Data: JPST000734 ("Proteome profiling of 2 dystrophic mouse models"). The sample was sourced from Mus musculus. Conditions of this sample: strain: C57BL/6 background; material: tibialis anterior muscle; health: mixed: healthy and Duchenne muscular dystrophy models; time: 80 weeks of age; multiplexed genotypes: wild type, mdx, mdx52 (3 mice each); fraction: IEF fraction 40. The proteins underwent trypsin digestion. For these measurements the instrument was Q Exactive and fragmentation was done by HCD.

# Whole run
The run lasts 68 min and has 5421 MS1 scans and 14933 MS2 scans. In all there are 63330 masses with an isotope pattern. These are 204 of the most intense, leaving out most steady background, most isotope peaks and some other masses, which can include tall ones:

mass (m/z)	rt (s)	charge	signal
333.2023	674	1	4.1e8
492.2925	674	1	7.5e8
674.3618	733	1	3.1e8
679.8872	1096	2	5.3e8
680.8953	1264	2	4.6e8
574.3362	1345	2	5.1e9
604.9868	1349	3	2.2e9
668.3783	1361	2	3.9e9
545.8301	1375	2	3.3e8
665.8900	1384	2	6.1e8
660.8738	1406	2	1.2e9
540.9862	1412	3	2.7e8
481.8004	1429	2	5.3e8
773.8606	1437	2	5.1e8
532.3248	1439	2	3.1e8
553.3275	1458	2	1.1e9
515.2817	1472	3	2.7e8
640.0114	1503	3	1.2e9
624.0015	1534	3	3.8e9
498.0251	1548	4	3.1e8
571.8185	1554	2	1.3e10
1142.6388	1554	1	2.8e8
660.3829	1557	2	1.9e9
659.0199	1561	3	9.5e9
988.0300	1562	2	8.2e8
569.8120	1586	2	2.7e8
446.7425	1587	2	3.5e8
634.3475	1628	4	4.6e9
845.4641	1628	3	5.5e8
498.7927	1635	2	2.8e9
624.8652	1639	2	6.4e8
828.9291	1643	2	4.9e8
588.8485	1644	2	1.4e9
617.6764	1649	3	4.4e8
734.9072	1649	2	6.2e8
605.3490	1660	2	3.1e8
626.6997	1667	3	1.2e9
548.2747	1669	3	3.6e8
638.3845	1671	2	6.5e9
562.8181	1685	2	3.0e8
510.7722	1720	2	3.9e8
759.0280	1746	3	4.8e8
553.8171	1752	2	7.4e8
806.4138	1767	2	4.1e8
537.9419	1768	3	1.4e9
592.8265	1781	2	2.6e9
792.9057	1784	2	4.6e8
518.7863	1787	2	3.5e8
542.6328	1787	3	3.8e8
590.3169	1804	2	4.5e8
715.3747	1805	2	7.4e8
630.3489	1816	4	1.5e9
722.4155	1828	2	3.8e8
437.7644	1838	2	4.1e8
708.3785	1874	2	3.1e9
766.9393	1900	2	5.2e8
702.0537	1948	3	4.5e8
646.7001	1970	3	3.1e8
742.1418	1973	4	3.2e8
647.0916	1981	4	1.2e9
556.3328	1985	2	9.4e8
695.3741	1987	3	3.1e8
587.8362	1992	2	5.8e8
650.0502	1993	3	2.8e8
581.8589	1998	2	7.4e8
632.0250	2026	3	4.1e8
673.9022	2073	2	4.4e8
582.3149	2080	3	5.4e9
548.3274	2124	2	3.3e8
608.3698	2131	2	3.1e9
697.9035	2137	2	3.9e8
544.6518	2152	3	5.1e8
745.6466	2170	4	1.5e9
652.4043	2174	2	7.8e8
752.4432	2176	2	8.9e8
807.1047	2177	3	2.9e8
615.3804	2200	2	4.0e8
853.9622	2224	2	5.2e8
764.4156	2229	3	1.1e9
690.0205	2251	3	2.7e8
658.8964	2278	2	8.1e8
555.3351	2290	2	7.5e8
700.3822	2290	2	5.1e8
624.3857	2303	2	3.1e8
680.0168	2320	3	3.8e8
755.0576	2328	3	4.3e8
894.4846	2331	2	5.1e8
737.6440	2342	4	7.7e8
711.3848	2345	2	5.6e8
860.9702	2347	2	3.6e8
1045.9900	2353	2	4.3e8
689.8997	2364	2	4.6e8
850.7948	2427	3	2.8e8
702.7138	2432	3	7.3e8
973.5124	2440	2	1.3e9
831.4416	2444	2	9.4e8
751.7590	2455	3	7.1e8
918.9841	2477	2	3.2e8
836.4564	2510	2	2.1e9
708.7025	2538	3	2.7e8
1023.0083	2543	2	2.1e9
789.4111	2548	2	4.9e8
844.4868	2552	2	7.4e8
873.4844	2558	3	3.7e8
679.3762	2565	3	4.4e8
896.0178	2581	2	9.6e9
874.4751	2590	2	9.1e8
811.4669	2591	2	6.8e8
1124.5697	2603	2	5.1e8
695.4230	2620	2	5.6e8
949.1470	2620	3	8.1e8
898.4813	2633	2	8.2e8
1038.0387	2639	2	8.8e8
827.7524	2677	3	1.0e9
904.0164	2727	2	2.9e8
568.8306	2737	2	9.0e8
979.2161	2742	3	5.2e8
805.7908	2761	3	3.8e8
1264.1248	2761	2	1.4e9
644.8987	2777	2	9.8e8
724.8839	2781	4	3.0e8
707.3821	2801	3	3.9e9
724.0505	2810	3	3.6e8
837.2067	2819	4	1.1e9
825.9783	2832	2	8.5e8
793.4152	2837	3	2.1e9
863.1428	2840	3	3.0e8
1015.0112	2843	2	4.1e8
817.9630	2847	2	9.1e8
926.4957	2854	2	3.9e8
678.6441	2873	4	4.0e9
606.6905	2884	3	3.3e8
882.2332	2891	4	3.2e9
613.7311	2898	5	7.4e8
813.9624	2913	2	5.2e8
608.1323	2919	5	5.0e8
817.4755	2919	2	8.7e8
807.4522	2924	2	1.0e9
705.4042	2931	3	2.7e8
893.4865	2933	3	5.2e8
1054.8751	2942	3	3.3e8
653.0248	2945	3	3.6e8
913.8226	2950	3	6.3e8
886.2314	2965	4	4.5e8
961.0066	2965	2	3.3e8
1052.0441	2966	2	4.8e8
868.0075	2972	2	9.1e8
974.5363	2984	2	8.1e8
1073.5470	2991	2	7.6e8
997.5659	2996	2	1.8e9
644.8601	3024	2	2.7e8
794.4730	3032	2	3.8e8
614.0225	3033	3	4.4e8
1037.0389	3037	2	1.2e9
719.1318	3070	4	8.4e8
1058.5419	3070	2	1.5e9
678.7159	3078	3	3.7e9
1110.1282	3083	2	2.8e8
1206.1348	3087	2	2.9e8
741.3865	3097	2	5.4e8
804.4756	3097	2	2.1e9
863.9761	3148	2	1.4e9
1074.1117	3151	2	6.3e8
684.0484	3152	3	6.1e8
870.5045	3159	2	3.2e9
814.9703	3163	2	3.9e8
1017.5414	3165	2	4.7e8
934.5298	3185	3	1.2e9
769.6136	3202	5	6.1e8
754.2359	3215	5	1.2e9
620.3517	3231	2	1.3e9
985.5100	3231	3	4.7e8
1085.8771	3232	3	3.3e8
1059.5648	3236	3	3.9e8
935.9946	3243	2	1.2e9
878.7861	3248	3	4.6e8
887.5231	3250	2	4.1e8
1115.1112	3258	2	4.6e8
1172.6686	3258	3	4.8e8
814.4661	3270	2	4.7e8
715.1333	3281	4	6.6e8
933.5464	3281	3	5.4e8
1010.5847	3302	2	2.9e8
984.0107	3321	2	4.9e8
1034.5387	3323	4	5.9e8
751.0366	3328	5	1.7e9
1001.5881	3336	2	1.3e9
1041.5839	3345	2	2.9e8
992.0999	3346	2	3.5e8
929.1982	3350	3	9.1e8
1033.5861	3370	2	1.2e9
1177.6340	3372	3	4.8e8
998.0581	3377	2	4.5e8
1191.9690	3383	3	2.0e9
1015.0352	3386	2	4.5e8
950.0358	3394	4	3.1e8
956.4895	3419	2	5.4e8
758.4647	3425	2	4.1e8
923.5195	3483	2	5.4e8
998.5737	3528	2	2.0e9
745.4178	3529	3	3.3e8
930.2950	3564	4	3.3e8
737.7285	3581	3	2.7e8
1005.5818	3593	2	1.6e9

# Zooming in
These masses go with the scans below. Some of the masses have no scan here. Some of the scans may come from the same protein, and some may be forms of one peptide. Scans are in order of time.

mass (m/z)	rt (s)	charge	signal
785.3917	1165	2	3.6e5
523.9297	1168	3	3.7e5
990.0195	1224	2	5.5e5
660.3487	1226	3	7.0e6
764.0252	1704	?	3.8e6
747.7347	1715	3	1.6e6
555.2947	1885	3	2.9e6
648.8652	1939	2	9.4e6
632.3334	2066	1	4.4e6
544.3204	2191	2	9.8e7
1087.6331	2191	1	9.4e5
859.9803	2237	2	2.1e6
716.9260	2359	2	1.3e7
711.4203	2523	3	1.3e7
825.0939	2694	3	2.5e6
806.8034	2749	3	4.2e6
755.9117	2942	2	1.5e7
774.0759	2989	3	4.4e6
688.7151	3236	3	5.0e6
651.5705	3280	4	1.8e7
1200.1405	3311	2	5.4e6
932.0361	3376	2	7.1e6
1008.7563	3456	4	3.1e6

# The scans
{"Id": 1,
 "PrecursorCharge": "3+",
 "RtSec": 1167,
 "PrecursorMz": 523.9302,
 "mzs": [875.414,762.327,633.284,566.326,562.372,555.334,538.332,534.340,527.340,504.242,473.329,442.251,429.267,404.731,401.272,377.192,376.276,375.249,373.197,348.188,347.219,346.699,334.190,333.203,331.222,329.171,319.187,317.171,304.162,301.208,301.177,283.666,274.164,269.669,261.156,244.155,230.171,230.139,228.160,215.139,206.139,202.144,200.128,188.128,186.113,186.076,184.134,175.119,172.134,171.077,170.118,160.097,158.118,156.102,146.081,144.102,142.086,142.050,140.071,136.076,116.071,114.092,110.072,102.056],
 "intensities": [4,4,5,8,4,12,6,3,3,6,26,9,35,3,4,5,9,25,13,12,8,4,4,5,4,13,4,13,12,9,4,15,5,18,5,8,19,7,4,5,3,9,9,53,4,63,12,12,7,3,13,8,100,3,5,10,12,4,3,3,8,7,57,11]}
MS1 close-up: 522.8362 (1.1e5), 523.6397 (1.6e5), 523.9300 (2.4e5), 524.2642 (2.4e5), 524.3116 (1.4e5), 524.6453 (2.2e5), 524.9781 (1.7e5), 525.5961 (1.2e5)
Fragment matches:
y1+ +R: 175.12
y2+ +E: 304.16
y4+ +AE: 504.24
y5+ +E: 633.28
y6+ +E: 762.33
y7+ +L: 875.41
b1+ +(+229.16)-A: 301.21
b2+ +Q: 429.27
b3+ +H: 566.33
b3++: 283.67
b4++ +E: 348.19
b5++ +L: 404.73
a2+: 401.27
a3+: 538.33
imm(E): 102.06
imm(H): 110.07
tag ion: 230.17
Proposed peptide: (+229.16)-AQHELEEAEER
Estimated confidence: almost certain, 99%

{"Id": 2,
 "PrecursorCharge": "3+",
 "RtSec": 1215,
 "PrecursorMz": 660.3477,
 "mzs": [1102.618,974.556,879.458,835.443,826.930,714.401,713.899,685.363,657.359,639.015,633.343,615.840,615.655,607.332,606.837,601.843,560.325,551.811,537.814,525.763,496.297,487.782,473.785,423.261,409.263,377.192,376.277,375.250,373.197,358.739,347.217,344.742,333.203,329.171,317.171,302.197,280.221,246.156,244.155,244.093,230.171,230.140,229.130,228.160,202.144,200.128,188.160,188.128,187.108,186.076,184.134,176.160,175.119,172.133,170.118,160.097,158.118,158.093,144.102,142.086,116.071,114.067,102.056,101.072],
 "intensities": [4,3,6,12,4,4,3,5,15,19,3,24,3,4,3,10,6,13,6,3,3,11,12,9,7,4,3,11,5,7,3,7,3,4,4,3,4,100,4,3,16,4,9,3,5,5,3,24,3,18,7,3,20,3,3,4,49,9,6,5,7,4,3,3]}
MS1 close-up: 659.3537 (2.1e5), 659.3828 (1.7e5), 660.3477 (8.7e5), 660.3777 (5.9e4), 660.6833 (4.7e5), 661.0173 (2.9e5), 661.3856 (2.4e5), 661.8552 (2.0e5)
Fragment matches:
y1+ +R: 175.12
y2+ +A: 246.16
b2++ +(+229.16)-K(+229.16)E: 358.74
b3++ +E: 423.26
b4+ +E: 974.56
b4++: 487.78
b5+ +Q: 1102.62
b5++: 551.81
b6++ +Q: 615.84
y1-NH3+: 158.09
y2-NH3+: 229.13
y6-CH4SO+: 685.36
b6-H2O++: 606.84
b6-NH3++: 607.33
p-CH4SO+++: 639.02
imm(Q): 101.07
imm(E): 102.06
tag ion: 230.17
Proposed peptide: (+229.16)-K(+229.16)EEEQQM(+15.99)LQDAR
Estimated confidence: almost certain, 99%

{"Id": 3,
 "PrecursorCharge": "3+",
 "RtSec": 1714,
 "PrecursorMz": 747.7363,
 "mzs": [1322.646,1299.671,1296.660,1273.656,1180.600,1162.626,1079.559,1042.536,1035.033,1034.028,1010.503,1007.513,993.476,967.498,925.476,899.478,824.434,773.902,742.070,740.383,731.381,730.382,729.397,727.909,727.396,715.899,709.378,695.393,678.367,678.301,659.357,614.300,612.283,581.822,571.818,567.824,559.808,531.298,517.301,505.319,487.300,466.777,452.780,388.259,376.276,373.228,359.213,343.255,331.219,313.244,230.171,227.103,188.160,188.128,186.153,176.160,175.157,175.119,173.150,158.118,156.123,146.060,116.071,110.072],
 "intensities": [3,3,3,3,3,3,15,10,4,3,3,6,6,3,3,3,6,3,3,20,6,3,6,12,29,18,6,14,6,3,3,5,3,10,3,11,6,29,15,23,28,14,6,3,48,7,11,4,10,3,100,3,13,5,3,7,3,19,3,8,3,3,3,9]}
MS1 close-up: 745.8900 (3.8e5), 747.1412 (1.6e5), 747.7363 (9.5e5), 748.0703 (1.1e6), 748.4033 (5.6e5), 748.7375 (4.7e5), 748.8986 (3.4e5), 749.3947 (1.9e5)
Fragment matches:
y1+ +K(+229.16): 376.28
y2+ +E: 505.32
y3+ +W(+3.99): 695.39
y4+ +E: 824.43
y5+ +T: 925.48
y7+ +PG: 1079.56
y8+ +T: 1180.60
b1+ +(+229.16)-E: 359.21
b4++ +SK(+229.16)E: 466.78
b5++ +E: 531.30
b6+ +T: 1162.63
b6++: 581.82
b9++ +PGT: 709.38
b10++ +E: 773.90
y3-NH3+: 678.37
a1+: 331.22
tag ion: 230.17
Proposed peptide: (+229.16)-ESK(+229.16)EETPGTEW(+3.99)EK(+229.16)
Estimated confidence: highly likely, 90%

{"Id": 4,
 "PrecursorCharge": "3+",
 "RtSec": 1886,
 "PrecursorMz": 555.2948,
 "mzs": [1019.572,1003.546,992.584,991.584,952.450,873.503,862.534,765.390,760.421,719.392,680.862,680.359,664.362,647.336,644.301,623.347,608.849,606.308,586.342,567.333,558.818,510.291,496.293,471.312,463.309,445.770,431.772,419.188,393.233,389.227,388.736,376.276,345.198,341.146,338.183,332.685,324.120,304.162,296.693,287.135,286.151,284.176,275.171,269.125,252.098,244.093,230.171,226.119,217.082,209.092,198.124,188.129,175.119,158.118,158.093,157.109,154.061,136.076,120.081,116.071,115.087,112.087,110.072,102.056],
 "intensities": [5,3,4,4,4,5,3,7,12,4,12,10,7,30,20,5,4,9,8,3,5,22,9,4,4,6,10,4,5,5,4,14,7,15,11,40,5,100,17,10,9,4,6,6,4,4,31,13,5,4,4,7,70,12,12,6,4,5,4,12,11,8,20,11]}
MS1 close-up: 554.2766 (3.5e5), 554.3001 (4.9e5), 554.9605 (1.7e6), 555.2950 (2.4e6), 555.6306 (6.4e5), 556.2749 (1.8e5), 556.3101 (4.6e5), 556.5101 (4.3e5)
Fragment matches:
y1+ +R: 175.12
y2+ +E: 304.16
y3+ +D: 419.19
y5+ +PQ: 644.30
b1+ +(+229.16)-Y: 393.23
b2++ +R: 275.17
b3+ +D: 664.36
b3++: 332.69
b4++ +I: 389.23
b5++ +L: 445.77
b6+ +E: 1019.57
b6++: 510.29
b7++ +P: 558.82
b9++ +QD: 680.36
y1-H2O+: 157.11
y1-NH3+: 158.09
y2-H2O+: 286.15
y2-NH3+: 287.14
b3-NH3+: 647.34
b4-NH3+: 760.42
b5-NH3+: 873.50
a6+: 991.58
PQ-CO internal: 198.12
PQ internal: 226.12
QD internal: 244.09
PQD internal: 341.15
imm(E): 102.06
imm(R-NH3): 112.09
imm(Y): 136.08
tag ion: 230.17
b9++ 13C: 680.86
a6+ 13C: 992.58
Proposed peptide: (+229.16)-YRDILEPQDER isolated at M+1
Estimated confidence: almost certain, 99%

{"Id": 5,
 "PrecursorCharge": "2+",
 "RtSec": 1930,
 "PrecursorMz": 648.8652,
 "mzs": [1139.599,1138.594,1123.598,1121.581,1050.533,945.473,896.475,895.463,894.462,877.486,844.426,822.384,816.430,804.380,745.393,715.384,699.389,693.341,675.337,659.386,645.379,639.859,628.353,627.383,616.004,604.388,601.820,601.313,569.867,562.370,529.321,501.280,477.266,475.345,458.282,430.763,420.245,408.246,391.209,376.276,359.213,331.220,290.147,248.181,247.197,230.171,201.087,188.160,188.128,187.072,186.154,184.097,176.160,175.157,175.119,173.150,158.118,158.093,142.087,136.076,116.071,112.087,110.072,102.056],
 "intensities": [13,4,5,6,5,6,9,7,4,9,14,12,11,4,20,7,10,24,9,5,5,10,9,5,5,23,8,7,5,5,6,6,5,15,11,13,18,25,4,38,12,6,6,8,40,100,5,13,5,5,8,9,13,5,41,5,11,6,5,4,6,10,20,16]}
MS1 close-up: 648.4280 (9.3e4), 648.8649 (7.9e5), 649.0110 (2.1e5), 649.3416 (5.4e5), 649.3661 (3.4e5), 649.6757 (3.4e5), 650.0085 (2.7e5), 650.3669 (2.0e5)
Fragment matches:
y1+ +K(+229.16): 376.28
y2+ +V: 475.35
y3+ +E: 604.39
y6+ +GTD: 877.49
b1+ +(+229.16)-W(+3.99): 420.25
b2+ +G: 477.27
b4+ +TD: 693.34
b5+ +E: 822.38
b4-H2O+: 675.34
b5-H2O+: 804.38
p-H2O++: 639.86
imm(E): 102.06
tag ion: 230.17
Proposed peptide: (+229.16)-W(+3.99)GTDEVK(+229.16)
Estimated confidence: highly likely, 90%

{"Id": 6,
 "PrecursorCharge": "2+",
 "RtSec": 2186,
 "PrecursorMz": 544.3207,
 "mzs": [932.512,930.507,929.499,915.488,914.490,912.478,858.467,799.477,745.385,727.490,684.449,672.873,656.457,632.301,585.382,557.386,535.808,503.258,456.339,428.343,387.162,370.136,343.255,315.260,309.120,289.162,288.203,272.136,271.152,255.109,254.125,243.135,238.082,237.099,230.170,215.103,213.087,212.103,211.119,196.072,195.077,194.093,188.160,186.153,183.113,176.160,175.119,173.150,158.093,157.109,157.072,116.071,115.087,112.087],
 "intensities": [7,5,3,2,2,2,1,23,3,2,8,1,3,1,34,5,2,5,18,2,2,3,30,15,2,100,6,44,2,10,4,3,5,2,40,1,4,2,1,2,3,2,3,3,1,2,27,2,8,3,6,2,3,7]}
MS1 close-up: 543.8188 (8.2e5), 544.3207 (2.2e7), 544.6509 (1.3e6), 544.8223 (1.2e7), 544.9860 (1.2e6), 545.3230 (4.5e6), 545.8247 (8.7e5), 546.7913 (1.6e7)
Fragment matches:
y1+ +R: 175.12
y2+ +N: 289.16
y4+ +VD: 503.26
y5+ +E: 632.30
y6+ +L: 745.39
b1+ +(+229.16)-L: 343.26
b2+ +L: 456.34
b3+ +E: 585.38
b4+ +V: 684.45
b5+ +D: 799.48
y1-H2O+: 157.11
y1-NH3+: 158.09
y2-H2O+: 271.15
y2-NH3+: 272.14
y3-NH3+: 387.16
a1+: 315.26
a2+: 428.34
a3+: 557.39
a4+: 656.46
p-NH3++: 535.81
VD internal: 215.10
LE internal: 243.14
imm(R-NH3): 112.09
tag ion: 230.17
Proposed peptide: (+229.16)-LLEVDNR
Estimated confidence: almost certain, 99%

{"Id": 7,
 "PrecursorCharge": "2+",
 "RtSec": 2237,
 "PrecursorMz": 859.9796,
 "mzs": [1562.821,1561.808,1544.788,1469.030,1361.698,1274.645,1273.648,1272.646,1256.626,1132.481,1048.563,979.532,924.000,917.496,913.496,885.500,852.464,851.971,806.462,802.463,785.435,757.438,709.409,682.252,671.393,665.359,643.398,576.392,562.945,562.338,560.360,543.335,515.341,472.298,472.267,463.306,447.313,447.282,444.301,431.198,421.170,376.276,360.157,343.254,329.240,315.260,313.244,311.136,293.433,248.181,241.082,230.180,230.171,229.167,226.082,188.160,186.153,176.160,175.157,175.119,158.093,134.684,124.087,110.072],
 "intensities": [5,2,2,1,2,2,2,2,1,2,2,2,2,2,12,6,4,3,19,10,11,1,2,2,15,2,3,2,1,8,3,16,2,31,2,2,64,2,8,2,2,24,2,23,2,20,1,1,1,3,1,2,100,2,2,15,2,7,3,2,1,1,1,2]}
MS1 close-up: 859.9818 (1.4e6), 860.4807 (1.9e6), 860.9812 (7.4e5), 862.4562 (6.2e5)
Fragment matches:
y1+ +K(+229.16): 376.28
y2+ +A: 447.31
y3+ +D: 562.34
y4+ +F: 709.41
y5+ +P: 806.46
y7+ +NQ: 1048.56
b1+ +(+229.16)-I: 343.25
b2+ +E: 472.30
b3+ +A: 543.34
b4+ +Q: 671.39
b5+ +N: 785.44
b6+ +Q: 913.50
b9+ +PFD: 1272.65
y6-NH3+: 917.50
a1+: 315.26
a2+: 444.30
a3+: 515.34
a4+: 643.40
a5+: 757.44
a6+: 885.50
PFD internal: 360.16
tag ion: 230.17
b9+ 13C: 1273.65
b9+ 13C2: 1274.65
Proposed peptide: (+229.16)-IEAQNQPFDAK(+229.16)
Estimated confidence: almost certain, 99%

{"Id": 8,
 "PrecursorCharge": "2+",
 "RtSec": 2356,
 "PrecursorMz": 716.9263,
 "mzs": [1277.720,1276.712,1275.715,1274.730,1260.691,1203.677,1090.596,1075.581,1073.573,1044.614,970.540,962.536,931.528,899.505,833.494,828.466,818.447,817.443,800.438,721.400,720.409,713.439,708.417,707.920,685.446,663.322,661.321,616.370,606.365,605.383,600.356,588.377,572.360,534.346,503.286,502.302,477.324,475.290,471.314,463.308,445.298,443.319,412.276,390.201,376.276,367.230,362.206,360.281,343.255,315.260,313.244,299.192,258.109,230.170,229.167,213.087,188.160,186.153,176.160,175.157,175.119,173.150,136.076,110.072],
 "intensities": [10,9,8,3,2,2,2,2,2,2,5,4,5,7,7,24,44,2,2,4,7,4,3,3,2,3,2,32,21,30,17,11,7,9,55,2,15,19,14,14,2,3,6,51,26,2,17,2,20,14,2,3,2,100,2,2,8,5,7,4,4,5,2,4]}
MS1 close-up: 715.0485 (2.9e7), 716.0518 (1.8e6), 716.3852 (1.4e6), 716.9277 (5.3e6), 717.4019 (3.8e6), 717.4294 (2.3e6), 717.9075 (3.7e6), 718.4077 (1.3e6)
Fragment matches:
y1+ +K(+229.16): 376.28
y2+ +S: 463.31
y3+ +A: 534.35
y4+ +A: 605.38
y5+ +D: 720.41
y6+ +L: 833.49
y7+ +E: 962.54
y8+ +Q: 1090.60
b1+ +(+229.16)-L: 343.26
b2+ +Q: 471.31
b3+ +E: 600.36
b4+ +L: 713.44
b5+ +D: 828.47
b6+ +A: 899.51
b7+ +A: 970.54
y2-H2O+: 445.30
y8-NH3+: 1073.57
a1+: 315.26
a2+: 443.32
a3+: 572.36
a4+: 685.45
p-H2O++: 707.92
p-NH3++: 708.42
DAA internal: 258.11
tag ion: 230.17
Proposed peptide: (+229.16)-LQELDAASK(+229.16)
Estimated confidence: almost certain, 99%

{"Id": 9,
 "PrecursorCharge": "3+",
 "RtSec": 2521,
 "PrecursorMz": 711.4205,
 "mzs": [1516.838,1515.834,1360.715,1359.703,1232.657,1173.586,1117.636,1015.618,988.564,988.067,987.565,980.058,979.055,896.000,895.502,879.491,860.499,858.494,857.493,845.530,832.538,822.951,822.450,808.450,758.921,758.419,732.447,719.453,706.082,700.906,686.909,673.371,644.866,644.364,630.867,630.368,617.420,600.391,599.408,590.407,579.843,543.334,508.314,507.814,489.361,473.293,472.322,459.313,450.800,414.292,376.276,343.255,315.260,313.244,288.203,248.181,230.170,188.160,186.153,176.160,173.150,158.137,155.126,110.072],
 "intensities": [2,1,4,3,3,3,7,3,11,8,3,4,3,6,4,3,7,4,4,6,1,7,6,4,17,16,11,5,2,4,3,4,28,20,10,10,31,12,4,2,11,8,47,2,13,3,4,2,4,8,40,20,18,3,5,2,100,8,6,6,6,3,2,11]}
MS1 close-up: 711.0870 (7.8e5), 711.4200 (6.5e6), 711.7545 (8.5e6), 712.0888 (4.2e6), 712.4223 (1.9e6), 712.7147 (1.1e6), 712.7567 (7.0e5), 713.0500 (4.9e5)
Fragment matches:
y1+ +K(+229.16): 376.28
y2+ +L: 489.36
y3+ +Q: 617.42
y7+: 1117.64
y8+ +D: 1232.66
y11++ +AEK(+229.16): 895.50
b1+ +(+229.16)-I: 343.26
b2+ +A: 414.29
b3+ +E: 543.33
b4++ +K(+229.16): 450.80
b5+ +D: 1015.62
b5++: 508.31
b9+: 1515.83
b9++: 758.42
b10++ +Q: 822.45
y3-H2O+: 599.41
y3-NH3+: 600.39
a1+: 315.26
AEK(+229.16)D internal: 673.37
tag ion: 230.17
b9++ 13C: 758.92
b10++ 13C: 822.95
y11++ 13C: 896.00
b9+ 13C: 1516.84
Proposed peptide: (+229.16)-IAEK(+229.16)DEEIEQLK(+229.16)
Estimated confidence: almost certain, 99%

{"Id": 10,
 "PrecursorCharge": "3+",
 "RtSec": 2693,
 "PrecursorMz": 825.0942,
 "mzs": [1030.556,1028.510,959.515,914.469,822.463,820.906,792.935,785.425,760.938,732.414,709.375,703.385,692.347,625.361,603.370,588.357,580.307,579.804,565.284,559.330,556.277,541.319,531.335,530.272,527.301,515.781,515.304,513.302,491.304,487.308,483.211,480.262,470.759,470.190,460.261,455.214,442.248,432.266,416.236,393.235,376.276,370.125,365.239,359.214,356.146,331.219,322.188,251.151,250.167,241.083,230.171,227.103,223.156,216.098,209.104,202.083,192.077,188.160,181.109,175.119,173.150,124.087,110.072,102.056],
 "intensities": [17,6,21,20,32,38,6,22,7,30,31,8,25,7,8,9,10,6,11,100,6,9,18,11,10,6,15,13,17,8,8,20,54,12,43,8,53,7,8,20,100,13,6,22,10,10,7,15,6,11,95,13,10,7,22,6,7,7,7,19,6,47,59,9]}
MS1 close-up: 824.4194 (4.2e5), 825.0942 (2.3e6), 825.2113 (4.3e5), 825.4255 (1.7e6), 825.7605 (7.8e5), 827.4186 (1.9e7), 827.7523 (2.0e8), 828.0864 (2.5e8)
Fragment matches:
y1+ +K(+229.16): 376.28
y2+ +D: 491.30
y3+ +W(+31.99): 709.38
y4+ +L: 822.46
y5+ +H: 959.52
y5++: 480.26
y6+ +A: 1030.56
y6++: 515.78
b1+ +(+229.16)-E: 359.21
b2+ +T: 460.26
b3+ +V: 559.33
b5+ +PE: 785.43
b6+ +E: 914.47
b7+ +N: 1028.51
y3-NH3+: 692.35
b2-H2O+: 442.25
b3-H2O+: 541.32
a1+: 331.22
a2+: 432.27
a3+: 531.34
AH-CO internal: 181.11
SN internal: 202.08
AH internal: 209.10
NT internal: 216.10
HL-CO internal: 223.16
PE internal: 227.10
HL internal: 251.15
IAH internal: 322.19
PEE internal: 356.15
VPEE internal: 455.21
PEEN internal: 470.19
imm(E): 102.06
imm(H): 110.07
tag ion: 230.17
Proposed peptide: (+229.16)-ETVPEENTSNIAHLW(+31.99)DK(+229.16)
Estimated confidence: highly likely, 90%

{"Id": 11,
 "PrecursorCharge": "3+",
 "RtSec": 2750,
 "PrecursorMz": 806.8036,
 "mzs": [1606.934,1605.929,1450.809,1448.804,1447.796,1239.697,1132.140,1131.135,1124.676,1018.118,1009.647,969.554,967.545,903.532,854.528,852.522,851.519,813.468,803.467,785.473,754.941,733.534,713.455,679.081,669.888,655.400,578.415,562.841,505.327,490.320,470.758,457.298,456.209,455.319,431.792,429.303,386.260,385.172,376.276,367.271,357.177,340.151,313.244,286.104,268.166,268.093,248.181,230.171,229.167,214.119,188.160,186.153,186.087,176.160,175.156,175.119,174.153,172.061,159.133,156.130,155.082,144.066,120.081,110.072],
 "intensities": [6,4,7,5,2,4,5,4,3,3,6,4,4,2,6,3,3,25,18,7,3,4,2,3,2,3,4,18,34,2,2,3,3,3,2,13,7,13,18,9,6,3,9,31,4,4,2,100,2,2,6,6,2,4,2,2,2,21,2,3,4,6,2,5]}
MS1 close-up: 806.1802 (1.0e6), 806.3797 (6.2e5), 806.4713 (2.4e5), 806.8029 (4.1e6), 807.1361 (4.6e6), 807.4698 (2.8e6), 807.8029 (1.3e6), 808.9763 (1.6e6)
Fragment matches:
y1+ +K(+229.16): 376.28
y2+ +K(+229.16): 733.53
y2++: 367.27
y3++ +E: 431.79
y4+ +F: 1009.65
y4++: 505.33
y5+ +D: 1124.68
y5++: 562.84
y6+ +D: 1239.70
y7++ +V: 669.89
y9++ +GL: 754.94
y10+ +P: 1605.93
y10++: 803.47
b5+: 813.47
b7+ +PG: 967.55
a5+: 785.47
PGL internal: 268.17
imm(F): 120.08
tag ion: 230.17
y10+ 13C: 1606.93
Proposed peptide: (+229.16)-ANVAK(+100.02)PGLVDDFEK(+229.16)K(+229.16)
Estimated confidence: highly likely, 90%

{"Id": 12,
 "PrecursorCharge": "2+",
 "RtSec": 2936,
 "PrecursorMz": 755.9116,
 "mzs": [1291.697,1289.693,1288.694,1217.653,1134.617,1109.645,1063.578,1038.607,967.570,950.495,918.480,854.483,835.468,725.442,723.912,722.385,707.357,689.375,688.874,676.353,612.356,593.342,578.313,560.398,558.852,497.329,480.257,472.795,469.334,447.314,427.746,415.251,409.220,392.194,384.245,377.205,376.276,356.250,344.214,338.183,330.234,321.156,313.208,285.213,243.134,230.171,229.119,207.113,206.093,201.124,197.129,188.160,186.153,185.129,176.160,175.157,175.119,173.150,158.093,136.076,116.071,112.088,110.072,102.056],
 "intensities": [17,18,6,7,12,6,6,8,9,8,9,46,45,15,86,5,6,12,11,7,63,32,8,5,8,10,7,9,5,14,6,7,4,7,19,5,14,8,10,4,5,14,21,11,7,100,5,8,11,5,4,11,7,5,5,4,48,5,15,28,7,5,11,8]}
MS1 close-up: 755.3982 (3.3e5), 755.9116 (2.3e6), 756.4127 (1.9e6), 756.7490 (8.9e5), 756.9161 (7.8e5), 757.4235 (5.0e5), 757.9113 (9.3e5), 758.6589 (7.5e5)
Fragment matches:
y1+ +R: 175.12
y2+ +Y: 338.18
y3+ +A: 409.22
y4+ +A: 480.26
y5+ +I: 593.34
y6+ +E: 722.39
y7+ +I: 835.47
y8+ +D: 950.50
y9+ +L: 1063.58
y10+ +A: 1134.62
b1+ +(+229.16)-M(+15.99): 377.21
b4+ +ALD: 676.35
b6+ +IE: 918.48
y1-NH3+: 158.09
y2-NH3+: 321.16
y3-NH3+: 392.19
b2-CH4SO+: 384.25
b3-CH4SO+: 497.33
b4-CH4SO+: 612.36
b5-CH4SO+: 725.44
b6-CH4SO+: 854.48
b7-CH4SO+: 967.57
b8-CH4SO+: 1038.61
b9-CH4SO+: 1109.65
p-CH4SO++: 723.91
imm(E): 102.06
imm(R-NH3): 112.09
imm(Y): 136.08
tag ion: 230.17
Proposed peptide: (+229.16)-M(+15.99)ALDIEIAAYR
Estimated confidence: almost certain, 99%

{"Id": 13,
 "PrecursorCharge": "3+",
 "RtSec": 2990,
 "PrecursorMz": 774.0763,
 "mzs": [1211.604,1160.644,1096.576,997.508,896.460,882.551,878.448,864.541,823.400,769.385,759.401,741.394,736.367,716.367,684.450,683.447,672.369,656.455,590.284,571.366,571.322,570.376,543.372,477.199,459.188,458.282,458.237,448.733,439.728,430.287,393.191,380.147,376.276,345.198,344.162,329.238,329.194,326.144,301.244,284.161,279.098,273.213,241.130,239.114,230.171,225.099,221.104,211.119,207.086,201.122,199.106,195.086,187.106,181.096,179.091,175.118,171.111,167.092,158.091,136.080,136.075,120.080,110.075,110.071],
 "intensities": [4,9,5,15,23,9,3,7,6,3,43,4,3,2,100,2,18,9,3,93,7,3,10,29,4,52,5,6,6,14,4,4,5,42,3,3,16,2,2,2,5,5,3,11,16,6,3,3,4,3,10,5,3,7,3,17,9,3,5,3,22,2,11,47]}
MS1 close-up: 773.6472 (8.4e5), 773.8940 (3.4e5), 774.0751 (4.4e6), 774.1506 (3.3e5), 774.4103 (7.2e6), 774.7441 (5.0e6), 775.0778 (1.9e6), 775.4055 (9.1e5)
Fragment matches:
y1+ +R: 175.12
y3+ +AM(+15.99): 393.19
y6+ +TLE: 736.37
y7+ +S: 823.40
b1+ +(+229.16)-D: 345.20
b2+ +I: 458.28
b3+ +I: 571.37
b4+ +L: 684.45
b6+ +PT: 882.55
b8+ +YD: 1160.64
y1-NH3+: 158.09
y3-CH4SO+: 329.19
y4-CH4SO+: 458.24
y5-CH4SO+: 571.32
y6-CH4SO+: 672.37
y7-CH4SO+: 759.40
y8-CH4SO+: 896.46
y9-CH4SO+: 997.51
y10-CH4SO+: 1096.58
y11-CH4SO+: 1211.60
b6-H2O+: 864.54
a2+: 430.29
a3+: 543.37
a4+: 656.46
PT-CO internal: 171.11
PT-H2O internal: 181.10
PT internal: 199.11
VT internal: 201.12
HS-H2O internal: 207.09
TH-CO internal: 211.12
TH-H2O internal: 221.10
HS internal: 225.10
TH internal: 239.11
YD internal: 279.10
THS internal: 326.14
TYD internal: 380.15
PTYD internal: 477.20
imm(H): 110.07
imm(Y): 136.08
tag ion: 230.17
Proposed peptide: (+229.16)-DIILPTYDVTHSTLEAM(+15.99)R
Estimated confidence: almost certain, 99%

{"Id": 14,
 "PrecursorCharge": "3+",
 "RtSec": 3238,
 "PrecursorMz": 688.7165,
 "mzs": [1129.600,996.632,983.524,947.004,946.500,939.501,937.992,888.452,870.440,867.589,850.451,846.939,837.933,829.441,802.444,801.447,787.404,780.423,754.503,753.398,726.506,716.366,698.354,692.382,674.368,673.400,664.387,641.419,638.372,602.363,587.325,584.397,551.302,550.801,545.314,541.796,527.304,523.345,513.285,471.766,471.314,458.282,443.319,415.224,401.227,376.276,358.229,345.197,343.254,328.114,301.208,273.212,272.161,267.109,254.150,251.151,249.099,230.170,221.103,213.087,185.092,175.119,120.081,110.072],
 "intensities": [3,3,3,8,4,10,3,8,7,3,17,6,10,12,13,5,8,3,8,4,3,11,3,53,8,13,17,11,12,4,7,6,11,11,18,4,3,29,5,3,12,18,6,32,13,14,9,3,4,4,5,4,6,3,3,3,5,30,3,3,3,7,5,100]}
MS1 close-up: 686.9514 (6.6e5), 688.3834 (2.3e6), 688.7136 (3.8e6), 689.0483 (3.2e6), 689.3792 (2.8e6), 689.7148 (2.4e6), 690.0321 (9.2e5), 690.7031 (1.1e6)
Fragment matches:
y1+ +K(+229.16): 376.28
y2+ +F: 523.35
y3+ +D: 638.37
y4+ +D: 753.40
y5+ +P: 850.45
b1+ +(+229.16)-I: 343.25
b2+ +D: 458.28
b3+ +S: 545.31
b4+ +F: 692.38
b5+ +H: 829.44
b5++: 415.22
b6++ +I: 471.77
b8++ +TG: 550.80
y6-NH3+: 946.50
b3-H2O+: 527.30
b4-H2O+: 674.37
b7-H2O++: 513.29
b8-H2O++: 541.80
a4+: 664.39
a5+: 801.45
PD-CO internal: 185.09
PD internal: 213.09
HI internal: 251.15
ITG-H2O internal: 254.15
ITG internal: 272.16
PDD internal: 328.11
imm(H): 110.07
imm(F): 120.08
tag ion: 230.17
b8++ 13C: 551.30
a5+ 13C: 802.44
Proposed peptide: (+229.16)-IDSFHITGLPDDFK(+229.16) isolated at M+1
Estimated confidence: almost certain, 99%

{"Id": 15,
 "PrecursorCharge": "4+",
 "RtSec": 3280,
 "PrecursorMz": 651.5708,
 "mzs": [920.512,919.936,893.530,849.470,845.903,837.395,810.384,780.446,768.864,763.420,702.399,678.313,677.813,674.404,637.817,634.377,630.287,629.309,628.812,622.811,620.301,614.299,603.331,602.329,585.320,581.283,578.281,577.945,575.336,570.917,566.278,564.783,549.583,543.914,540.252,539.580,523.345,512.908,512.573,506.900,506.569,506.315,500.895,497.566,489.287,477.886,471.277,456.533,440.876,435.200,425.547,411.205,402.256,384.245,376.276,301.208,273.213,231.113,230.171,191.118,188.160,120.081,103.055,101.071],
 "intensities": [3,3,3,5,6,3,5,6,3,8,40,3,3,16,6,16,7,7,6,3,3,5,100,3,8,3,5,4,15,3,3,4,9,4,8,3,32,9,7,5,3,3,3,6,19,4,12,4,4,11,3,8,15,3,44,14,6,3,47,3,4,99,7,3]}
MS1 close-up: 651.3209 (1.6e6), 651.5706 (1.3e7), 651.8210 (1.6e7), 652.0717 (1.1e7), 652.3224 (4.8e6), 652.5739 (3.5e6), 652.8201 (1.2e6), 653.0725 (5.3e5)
Fragment matches: no ion series assigned
Proposed peptide: not identified

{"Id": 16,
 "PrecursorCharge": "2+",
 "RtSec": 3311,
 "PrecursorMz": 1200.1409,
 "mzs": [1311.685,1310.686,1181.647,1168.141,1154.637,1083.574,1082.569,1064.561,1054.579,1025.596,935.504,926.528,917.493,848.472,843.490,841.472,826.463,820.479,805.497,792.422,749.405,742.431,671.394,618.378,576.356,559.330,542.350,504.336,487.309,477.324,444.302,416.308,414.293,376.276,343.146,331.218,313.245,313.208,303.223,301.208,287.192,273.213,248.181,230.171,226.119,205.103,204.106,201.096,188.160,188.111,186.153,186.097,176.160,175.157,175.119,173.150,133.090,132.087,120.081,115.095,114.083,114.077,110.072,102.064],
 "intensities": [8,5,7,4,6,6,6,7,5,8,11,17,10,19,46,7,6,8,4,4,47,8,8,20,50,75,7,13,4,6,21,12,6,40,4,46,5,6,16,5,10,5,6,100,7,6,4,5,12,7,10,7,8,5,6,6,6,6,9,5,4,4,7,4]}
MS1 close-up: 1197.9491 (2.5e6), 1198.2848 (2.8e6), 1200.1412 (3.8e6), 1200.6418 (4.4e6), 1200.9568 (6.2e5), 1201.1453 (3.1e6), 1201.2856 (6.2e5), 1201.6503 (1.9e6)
Fragment matches:
y1+ +K(+229.16): 376.28
y2+ +Q: 504.34
y3+ +N: 618.38
y5+ +PQ: 843.49
b1+ +(+229.16)-T: 331.22
b2+ +I: 444.30
b3+ +D: 559.33
b4+ +W(+3.99): 749.41
b5+ +V: 848.47
b6+ +S: 935.50
b7+ +F: 1082.57
b8+ +V: 1181.65
b9+ +E: 1310.69
y2-NH3+: 487.31
y5-NH3+: 826.46
y6-CH4SO+: 926.53
y7-CH4SO+: 1025.60
y8-CH4SO+: 1154.64
b6-H2O+: 917.49
b7-H2O+: 1064.56
a1+: 303.22
a2+: 416.31
a5+: 820.48
a7+: 1054.58
p-CH4SO++: 1168.14
PQ internal: 226.12
imm(F): 120.08
tag ion: 230.17
b7+ 13C: 1083.57
Proposed peptide: (+229.16)-TIDW(+3.99)VSFVEVM(+15.99)PQNQK(+229.16)
Estimated confidence: highly likely, 90%

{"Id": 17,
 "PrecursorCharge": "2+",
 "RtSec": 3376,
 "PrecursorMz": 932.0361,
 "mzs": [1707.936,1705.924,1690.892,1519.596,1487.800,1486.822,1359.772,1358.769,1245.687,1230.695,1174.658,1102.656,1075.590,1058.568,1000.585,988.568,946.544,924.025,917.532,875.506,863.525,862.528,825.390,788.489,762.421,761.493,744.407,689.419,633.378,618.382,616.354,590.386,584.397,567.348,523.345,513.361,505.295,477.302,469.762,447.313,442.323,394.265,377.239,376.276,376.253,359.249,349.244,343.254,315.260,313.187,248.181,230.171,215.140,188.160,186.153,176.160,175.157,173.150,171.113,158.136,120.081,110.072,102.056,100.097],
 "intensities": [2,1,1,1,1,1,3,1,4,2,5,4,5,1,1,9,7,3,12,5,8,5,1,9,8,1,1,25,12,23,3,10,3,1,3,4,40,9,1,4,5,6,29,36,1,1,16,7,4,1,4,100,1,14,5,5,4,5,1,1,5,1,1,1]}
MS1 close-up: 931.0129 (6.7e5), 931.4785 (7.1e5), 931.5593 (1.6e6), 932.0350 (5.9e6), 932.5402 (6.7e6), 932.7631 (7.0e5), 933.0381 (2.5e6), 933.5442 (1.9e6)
Fragment matches:
y1+ +K(+229.16): 376.28
y3+ +QE: 633.38
y4+ +E: 762.42
y5+ +L: 875.51
y6+ +A: 946.54
y7+ +E: 1075.59
y8+ +V: 1174.66
y9+ +A: 1245.69
y11+ +QL: 1486.82
b1+ +(+229.16)-F: 377.24
b2+ +Q: 505.30
b3+ +L: 618.38
b4+ +A: 689.42
b5+ +V: 788.49
b6+ +E: 917.53
b7+ +A: 988.57
b9+ +LE: 1230.70
b11+ +QE: 1487.80
y1-NH3+: 359.25
y3-NH3+: 616.35
y4-H2O+: 744.41
y7-NH3+: 1058.57
a1+: 349.24
a2+: 477.30
a3+: 590.39
AV internal: 171.11
QLA internal: 313.19
imm(E): 102.06
imm(F): 120.08
tag ion: 230.17
Proposed peptide: (+229.16)-FQLAVEALEQEK(+229.16)
Estimated confidence: almost certain, 99%
Apparently also in the isolation window: (+229.16)-IVAATLSDPELFK(+229.16) [z=2] - b2+ 442.32, b3+ 513.36, y2+ 523.35, b4+ 584.40, y5+ 862.53, b8+ 1000.59

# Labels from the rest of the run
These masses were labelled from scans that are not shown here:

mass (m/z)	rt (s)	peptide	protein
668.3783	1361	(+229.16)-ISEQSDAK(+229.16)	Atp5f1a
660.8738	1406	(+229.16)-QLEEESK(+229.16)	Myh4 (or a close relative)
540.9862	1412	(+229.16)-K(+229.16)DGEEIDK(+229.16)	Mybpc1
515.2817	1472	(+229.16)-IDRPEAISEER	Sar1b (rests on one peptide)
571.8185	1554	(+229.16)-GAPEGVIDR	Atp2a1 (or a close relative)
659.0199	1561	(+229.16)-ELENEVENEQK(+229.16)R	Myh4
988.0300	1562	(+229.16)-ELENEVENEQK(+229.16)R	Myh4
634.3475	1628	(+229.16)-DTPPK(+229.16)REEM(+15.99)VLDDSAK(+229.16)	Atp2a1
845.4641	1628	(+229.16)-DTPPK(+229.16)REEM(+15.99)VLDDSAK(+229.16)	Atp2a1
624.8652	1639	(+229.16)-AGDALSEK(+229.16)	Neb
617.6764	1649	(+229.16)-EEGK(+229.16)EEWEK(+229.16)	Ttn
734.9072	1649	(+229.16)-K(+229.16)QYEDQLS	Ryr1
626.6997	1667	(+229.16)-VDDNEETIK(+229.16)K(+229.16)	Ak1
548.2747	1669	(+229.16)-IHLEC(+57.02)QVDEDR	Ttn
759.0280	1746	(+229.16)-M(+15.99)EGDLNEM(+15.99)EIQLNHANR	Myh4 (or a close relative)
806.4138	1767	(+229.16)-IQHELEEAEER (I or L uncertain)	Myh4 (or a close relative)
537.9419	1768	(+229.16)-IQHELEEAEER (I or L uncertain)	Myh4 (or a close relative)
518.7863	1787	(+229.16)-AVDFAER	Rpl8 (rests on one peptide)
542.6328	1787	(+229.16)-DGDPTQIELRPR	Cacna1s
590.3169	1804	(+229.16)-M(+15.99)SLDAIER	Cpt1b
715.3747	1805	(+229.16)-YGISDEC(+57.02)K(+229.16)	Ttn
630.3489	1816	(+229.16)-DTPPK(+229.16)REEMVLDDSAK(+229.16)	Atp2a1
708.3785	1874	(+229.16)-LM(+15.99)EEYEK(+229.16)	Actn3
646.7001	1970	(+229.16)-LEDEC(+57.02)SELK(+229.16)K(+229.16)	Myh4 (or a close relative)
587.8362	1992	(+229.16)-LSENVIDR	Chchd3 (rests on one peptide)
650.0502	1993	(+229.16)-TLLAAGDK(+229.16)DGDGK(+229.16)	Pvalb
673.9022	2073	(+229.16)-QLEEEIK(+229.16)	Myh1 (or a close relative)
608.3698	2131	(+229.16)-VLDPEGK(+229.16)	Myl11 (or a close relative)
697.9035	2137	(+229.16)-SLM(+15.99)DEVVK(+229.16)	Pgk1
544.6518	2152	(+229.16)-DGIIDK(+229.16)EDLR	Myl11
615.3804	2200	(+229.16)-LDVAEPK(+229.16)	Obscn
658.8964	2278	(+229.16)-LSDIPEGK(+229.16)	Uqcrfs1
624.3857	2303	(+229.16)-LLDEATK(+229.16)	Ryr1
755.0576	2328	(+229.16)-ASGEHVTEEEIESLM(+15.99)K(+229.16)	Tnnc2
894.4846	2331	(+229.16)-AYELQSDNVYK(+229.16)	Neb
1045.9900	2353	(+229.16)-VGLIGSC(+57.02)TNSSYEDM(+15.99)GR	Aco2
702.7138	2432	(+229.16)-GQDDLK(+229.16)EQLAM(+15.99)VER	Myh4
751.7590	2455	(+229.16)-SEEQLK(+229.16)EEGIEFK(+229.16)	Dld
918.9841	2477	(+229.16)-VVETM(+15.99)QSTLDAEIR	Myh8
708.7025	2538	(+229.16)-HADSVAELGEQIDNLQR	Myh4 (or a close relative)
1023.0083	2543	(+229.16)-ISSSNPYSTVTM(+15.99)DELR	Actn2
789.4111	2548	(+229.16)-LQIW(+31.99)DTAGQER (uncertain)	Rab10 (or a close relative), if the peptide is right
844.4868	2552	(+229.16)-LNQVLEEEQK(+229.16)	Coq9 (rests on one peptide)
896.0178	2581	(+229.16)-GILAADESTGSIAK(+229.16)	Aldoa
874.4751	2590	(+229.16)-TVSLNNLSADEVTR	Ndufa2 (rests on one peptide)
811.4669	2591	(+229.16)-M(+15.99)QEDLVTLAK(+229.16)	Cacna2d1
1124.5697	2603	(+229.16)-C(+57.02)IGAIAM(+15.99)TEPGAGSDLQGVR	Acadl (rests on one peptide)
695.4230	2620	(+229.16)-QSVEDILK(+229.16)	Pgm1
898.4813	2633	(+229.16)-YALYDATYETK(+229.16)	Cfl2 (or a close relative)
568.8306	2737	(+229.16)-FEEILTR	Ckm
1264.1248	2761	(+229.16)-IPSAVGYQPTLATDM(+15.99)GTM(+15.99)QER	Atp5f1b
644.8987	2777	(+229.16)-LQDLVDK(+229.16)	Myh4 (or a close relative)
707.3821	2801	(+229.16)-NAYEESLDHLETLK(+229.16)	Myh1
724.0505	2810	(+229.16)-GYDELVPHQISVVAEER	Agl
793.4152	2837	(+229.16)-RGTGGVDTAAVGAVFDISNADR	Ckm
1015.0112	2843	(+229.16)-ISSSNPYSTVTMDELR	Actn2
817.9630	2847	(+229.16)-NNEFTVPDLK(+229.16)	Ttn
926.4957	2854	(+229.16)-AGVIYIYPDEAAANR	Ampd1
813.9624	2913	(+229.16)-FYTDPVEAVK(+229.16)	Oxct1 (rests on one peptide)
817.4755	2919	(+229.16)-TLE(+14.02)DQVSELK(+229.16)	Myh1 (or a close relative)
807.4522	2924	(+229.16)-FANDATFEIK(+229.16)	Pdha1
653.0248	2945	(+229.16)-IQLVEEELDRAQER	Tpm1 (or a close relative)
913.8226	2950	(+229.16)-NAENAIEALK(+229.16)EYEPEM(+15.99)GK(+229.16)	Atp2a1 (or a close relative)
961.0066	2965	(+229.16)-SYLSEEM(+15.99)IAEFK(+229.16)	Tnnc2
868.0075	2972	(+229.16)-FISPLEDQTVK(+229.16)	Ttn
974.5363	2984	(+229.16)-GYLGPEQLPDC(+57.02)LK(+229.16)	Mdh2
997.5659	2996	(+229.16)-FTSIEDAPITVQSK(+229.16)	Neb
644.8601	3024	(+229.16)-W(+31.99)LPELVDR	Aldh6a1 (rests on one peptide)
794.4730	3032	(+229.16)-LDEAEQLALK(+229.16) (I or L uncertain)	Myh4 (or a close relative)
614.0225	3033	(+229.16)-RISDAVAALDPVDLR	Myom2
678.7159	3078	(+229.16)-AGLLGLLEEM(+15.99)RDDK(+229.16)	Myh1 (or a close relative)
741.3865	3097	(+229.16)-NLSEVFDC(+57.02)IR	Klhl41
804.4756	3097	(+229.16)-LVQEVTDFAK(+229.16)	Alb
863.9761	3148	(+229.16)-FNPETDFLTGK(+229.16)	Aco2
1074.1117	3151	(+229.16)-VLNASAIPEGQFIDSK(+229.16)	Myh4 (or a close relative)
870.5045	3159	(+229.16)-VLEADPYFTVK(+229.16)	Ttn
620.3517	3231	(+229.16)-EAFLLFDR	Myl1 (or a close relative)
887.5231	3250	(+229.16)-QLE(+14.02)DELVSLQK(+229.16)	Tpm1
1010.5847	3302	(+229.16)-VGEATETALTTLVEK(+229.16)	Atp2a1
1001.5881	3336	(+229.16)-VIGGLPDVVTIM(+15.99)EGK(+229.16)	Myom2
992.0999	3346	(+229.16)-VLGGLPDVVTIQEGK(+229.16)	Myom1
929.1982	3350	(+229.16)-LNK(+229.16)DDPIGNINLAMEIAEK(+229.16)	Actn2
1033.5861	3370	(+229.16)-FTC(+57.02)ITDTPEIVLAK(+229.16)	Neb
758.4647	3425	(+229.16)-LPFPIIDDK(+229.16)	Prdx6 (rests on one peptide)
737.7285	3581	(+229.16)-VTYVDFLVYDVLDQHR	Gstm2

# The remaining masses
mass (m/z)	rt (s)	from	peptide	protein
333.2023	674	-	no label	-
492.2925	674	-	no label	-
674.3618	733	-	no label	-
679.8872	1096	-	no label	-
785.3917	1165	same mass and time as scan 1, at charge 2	(+229.16)-AQHELEEAEER	Myh3
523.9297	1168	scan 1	(+229.16)-AQHELEEAEER	Myh3
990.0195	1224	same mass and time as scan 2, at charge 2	(+229.16)-K(+229.16)EEEQQM(+15.99)LQDAR	Ppp1r12b
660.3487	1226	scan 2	(+229.16)-K(+229.16)EEEQQM(+15.99)LQDAR	Ppp1r12b
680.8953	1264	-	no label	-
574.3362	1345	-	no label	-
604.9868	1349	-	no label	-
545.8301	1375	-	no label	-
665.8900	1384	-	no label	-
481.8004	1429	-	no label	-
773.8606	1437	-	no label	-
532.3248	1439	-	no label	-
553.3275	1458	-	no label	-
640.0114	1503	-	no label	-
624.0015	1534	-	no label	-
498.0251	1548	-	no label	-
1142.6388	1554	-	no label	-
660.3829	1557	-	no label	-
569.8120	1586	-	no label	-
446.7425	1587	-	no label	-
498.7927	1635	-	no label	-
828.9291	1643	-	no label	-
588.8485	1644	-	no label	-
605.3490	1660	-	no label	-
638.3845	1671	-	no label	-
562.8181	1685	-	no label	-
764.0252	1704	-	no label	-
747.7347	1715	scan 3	(+229.16)-ESK(+229.16)EETPGTEW(+3.99)EK(+229.16)	Cltb
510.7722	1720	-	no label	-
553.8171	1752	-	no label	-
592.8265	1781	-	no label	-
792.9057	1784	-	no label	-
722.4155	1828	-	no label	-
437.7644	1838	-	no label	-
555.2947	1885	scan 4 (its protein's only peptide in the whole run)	(+229.16)-YRDILEPQDER isolated at M+1	Lrba (rests on one peptide)
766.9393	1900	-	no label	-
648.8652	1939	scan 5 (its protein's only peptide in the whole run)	(+229.16)-W(+3.99)GTDEVK(+229.16)	Anxa4 (rests on one peptide)
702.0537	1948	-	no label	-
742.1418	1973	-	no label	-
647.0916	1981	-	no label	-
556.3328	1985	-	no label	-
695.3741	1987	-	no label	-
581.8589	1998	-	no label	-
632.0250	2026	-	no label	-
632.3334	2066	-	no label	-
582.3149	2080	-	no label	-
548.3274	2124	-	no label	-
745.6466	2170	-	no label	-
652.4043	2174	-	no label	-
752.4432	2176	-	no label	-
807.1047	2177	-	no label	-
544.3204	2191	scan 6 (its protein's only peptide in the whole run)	(+229.16)-LLEVDNR	Mtco2 (rests on one peptide)
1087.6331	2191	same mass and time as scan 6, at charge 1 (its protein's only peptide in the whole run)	(+229.16)-LLEVDNR	Mtco2 (rests on one peptide)
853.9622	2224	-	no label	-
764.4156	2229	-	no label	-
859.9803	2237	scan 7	(+229.16)-IEAQNQPFDAK(+229.16)	Myh3
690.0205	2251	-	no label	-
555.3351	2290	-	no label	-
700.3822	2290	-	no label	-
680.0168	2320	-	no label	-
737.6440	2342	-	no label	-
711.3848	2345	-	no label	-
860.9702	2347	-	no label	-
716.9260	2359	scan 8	(+229.16)-LQELDAASK(+229.16)	Cltb
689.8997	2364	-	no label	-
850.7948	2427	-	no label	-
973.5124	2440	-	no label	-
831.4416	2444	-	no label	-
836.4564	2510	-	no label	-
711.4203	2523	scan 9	(+229.16)-IAEK(+229.16)DEEIEQLK(+229.16)	Myh3
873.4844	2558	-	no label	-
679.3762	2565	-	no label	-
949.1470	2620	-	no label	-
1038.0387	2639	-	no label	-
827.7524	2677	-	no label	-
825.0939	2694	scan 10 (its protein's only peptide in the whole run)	(+229.16)-ETVPEENTSNIAHLW(+31.99)DK(+229.16)	Vps13a (rests on one peptide)
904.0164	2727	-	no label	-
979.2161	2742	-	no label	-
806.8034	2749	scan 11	(+229.16)-ANVAK(+100.02)PGLVDDFEK(+229.16)K(+229.16)	Atp5pd
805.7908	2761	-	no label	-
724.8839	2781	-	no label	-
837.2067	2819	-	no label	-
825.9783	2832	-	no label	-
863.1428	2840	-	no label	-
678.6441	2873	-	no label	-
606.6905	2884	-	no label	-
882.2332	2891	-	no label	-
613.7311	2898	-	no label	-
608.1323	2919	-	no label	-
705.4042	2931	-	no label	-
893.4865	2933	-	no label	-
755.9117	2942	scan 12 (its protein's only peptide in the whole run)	(+229.16)-M(+15.99)ALDIEIAAYR	Nefl (or a close relative) (rests on one peptide)
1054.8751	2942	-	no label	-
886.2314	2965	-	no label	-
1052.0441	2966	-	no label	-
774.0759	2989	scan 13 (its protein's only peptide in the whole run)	(+229.16)-DIILPTYDVTHSTLEAM(+15.99)R	Poglut3 (rests on one peptide)
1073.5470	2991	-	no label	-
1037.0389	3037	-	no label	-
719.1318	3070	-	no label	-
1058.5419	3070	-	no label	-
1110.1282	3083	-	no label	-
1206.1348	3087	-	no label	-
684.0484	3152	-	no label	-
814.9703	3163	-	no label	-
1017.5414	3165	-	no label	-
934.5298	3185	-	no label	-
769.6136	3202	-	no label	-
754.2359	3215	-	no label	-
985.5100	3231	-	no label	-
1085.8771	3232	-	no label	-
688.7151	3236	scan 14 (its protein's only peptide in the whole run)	(+229.16)-IDSFHITGLPDDFK(+229.16) isolated at M+1	Vps13a (rests on one peptide)
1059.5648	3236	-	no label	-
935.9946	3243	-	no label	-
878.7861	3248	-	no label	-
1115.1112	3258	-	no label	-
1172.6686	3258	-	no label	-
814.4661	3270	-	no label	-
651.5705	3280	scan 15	no label	-
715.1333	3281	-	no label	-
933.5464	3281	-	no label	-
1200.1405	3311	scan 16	(+229.16)-TIDW(+3.99)VSFVEVM(+15.99)PQNQK(+229.16)	Atp5pd
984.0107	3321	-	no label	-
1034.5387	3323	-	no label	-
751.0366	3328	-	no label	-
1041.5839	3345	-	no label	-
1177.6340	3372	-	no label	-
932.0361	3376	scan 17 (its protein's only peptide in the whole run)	(+229.16)-FQLAVEALEQEK(+229.16)	Nes (rests on one peptide)
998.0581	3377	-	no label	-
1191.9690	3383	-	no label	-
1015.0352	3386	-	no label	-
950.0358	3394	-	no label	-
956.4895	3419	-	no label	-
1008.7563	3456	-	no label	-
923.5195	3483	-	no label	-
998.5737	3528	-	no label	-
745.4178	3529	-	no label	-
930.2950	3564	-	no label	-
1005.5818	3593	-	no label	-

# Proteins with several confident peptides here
- Scans 1, 7 and 9: 3 peptides of Myosin-3 (Myh3, P13541). These scans cover residues 25-35, 1577-1588 and 1900-1910 of its 1940 residues.
- Scans 3 and 8: 2 peptides of Clathrin light chain B (Cltb, Q6IRU5). These scans cover residues 114-122 and 182-194 of its 229 residues.
- Scans 10 and 14: 2 peptides of Intermembrane lipid transfer protein VPS13A (Vps13a, Q5H8C4). These scans cover residues 536-549 and 1666-1682 of its 3166 residues.
- Scans 11 and 16: 2 peptides of ATP synthase peripheral stalk subunit d, mitochondrial (Atp5pd, Q9DCX2). These scans cover residues 10-25 and 59-73 of its 161 residues.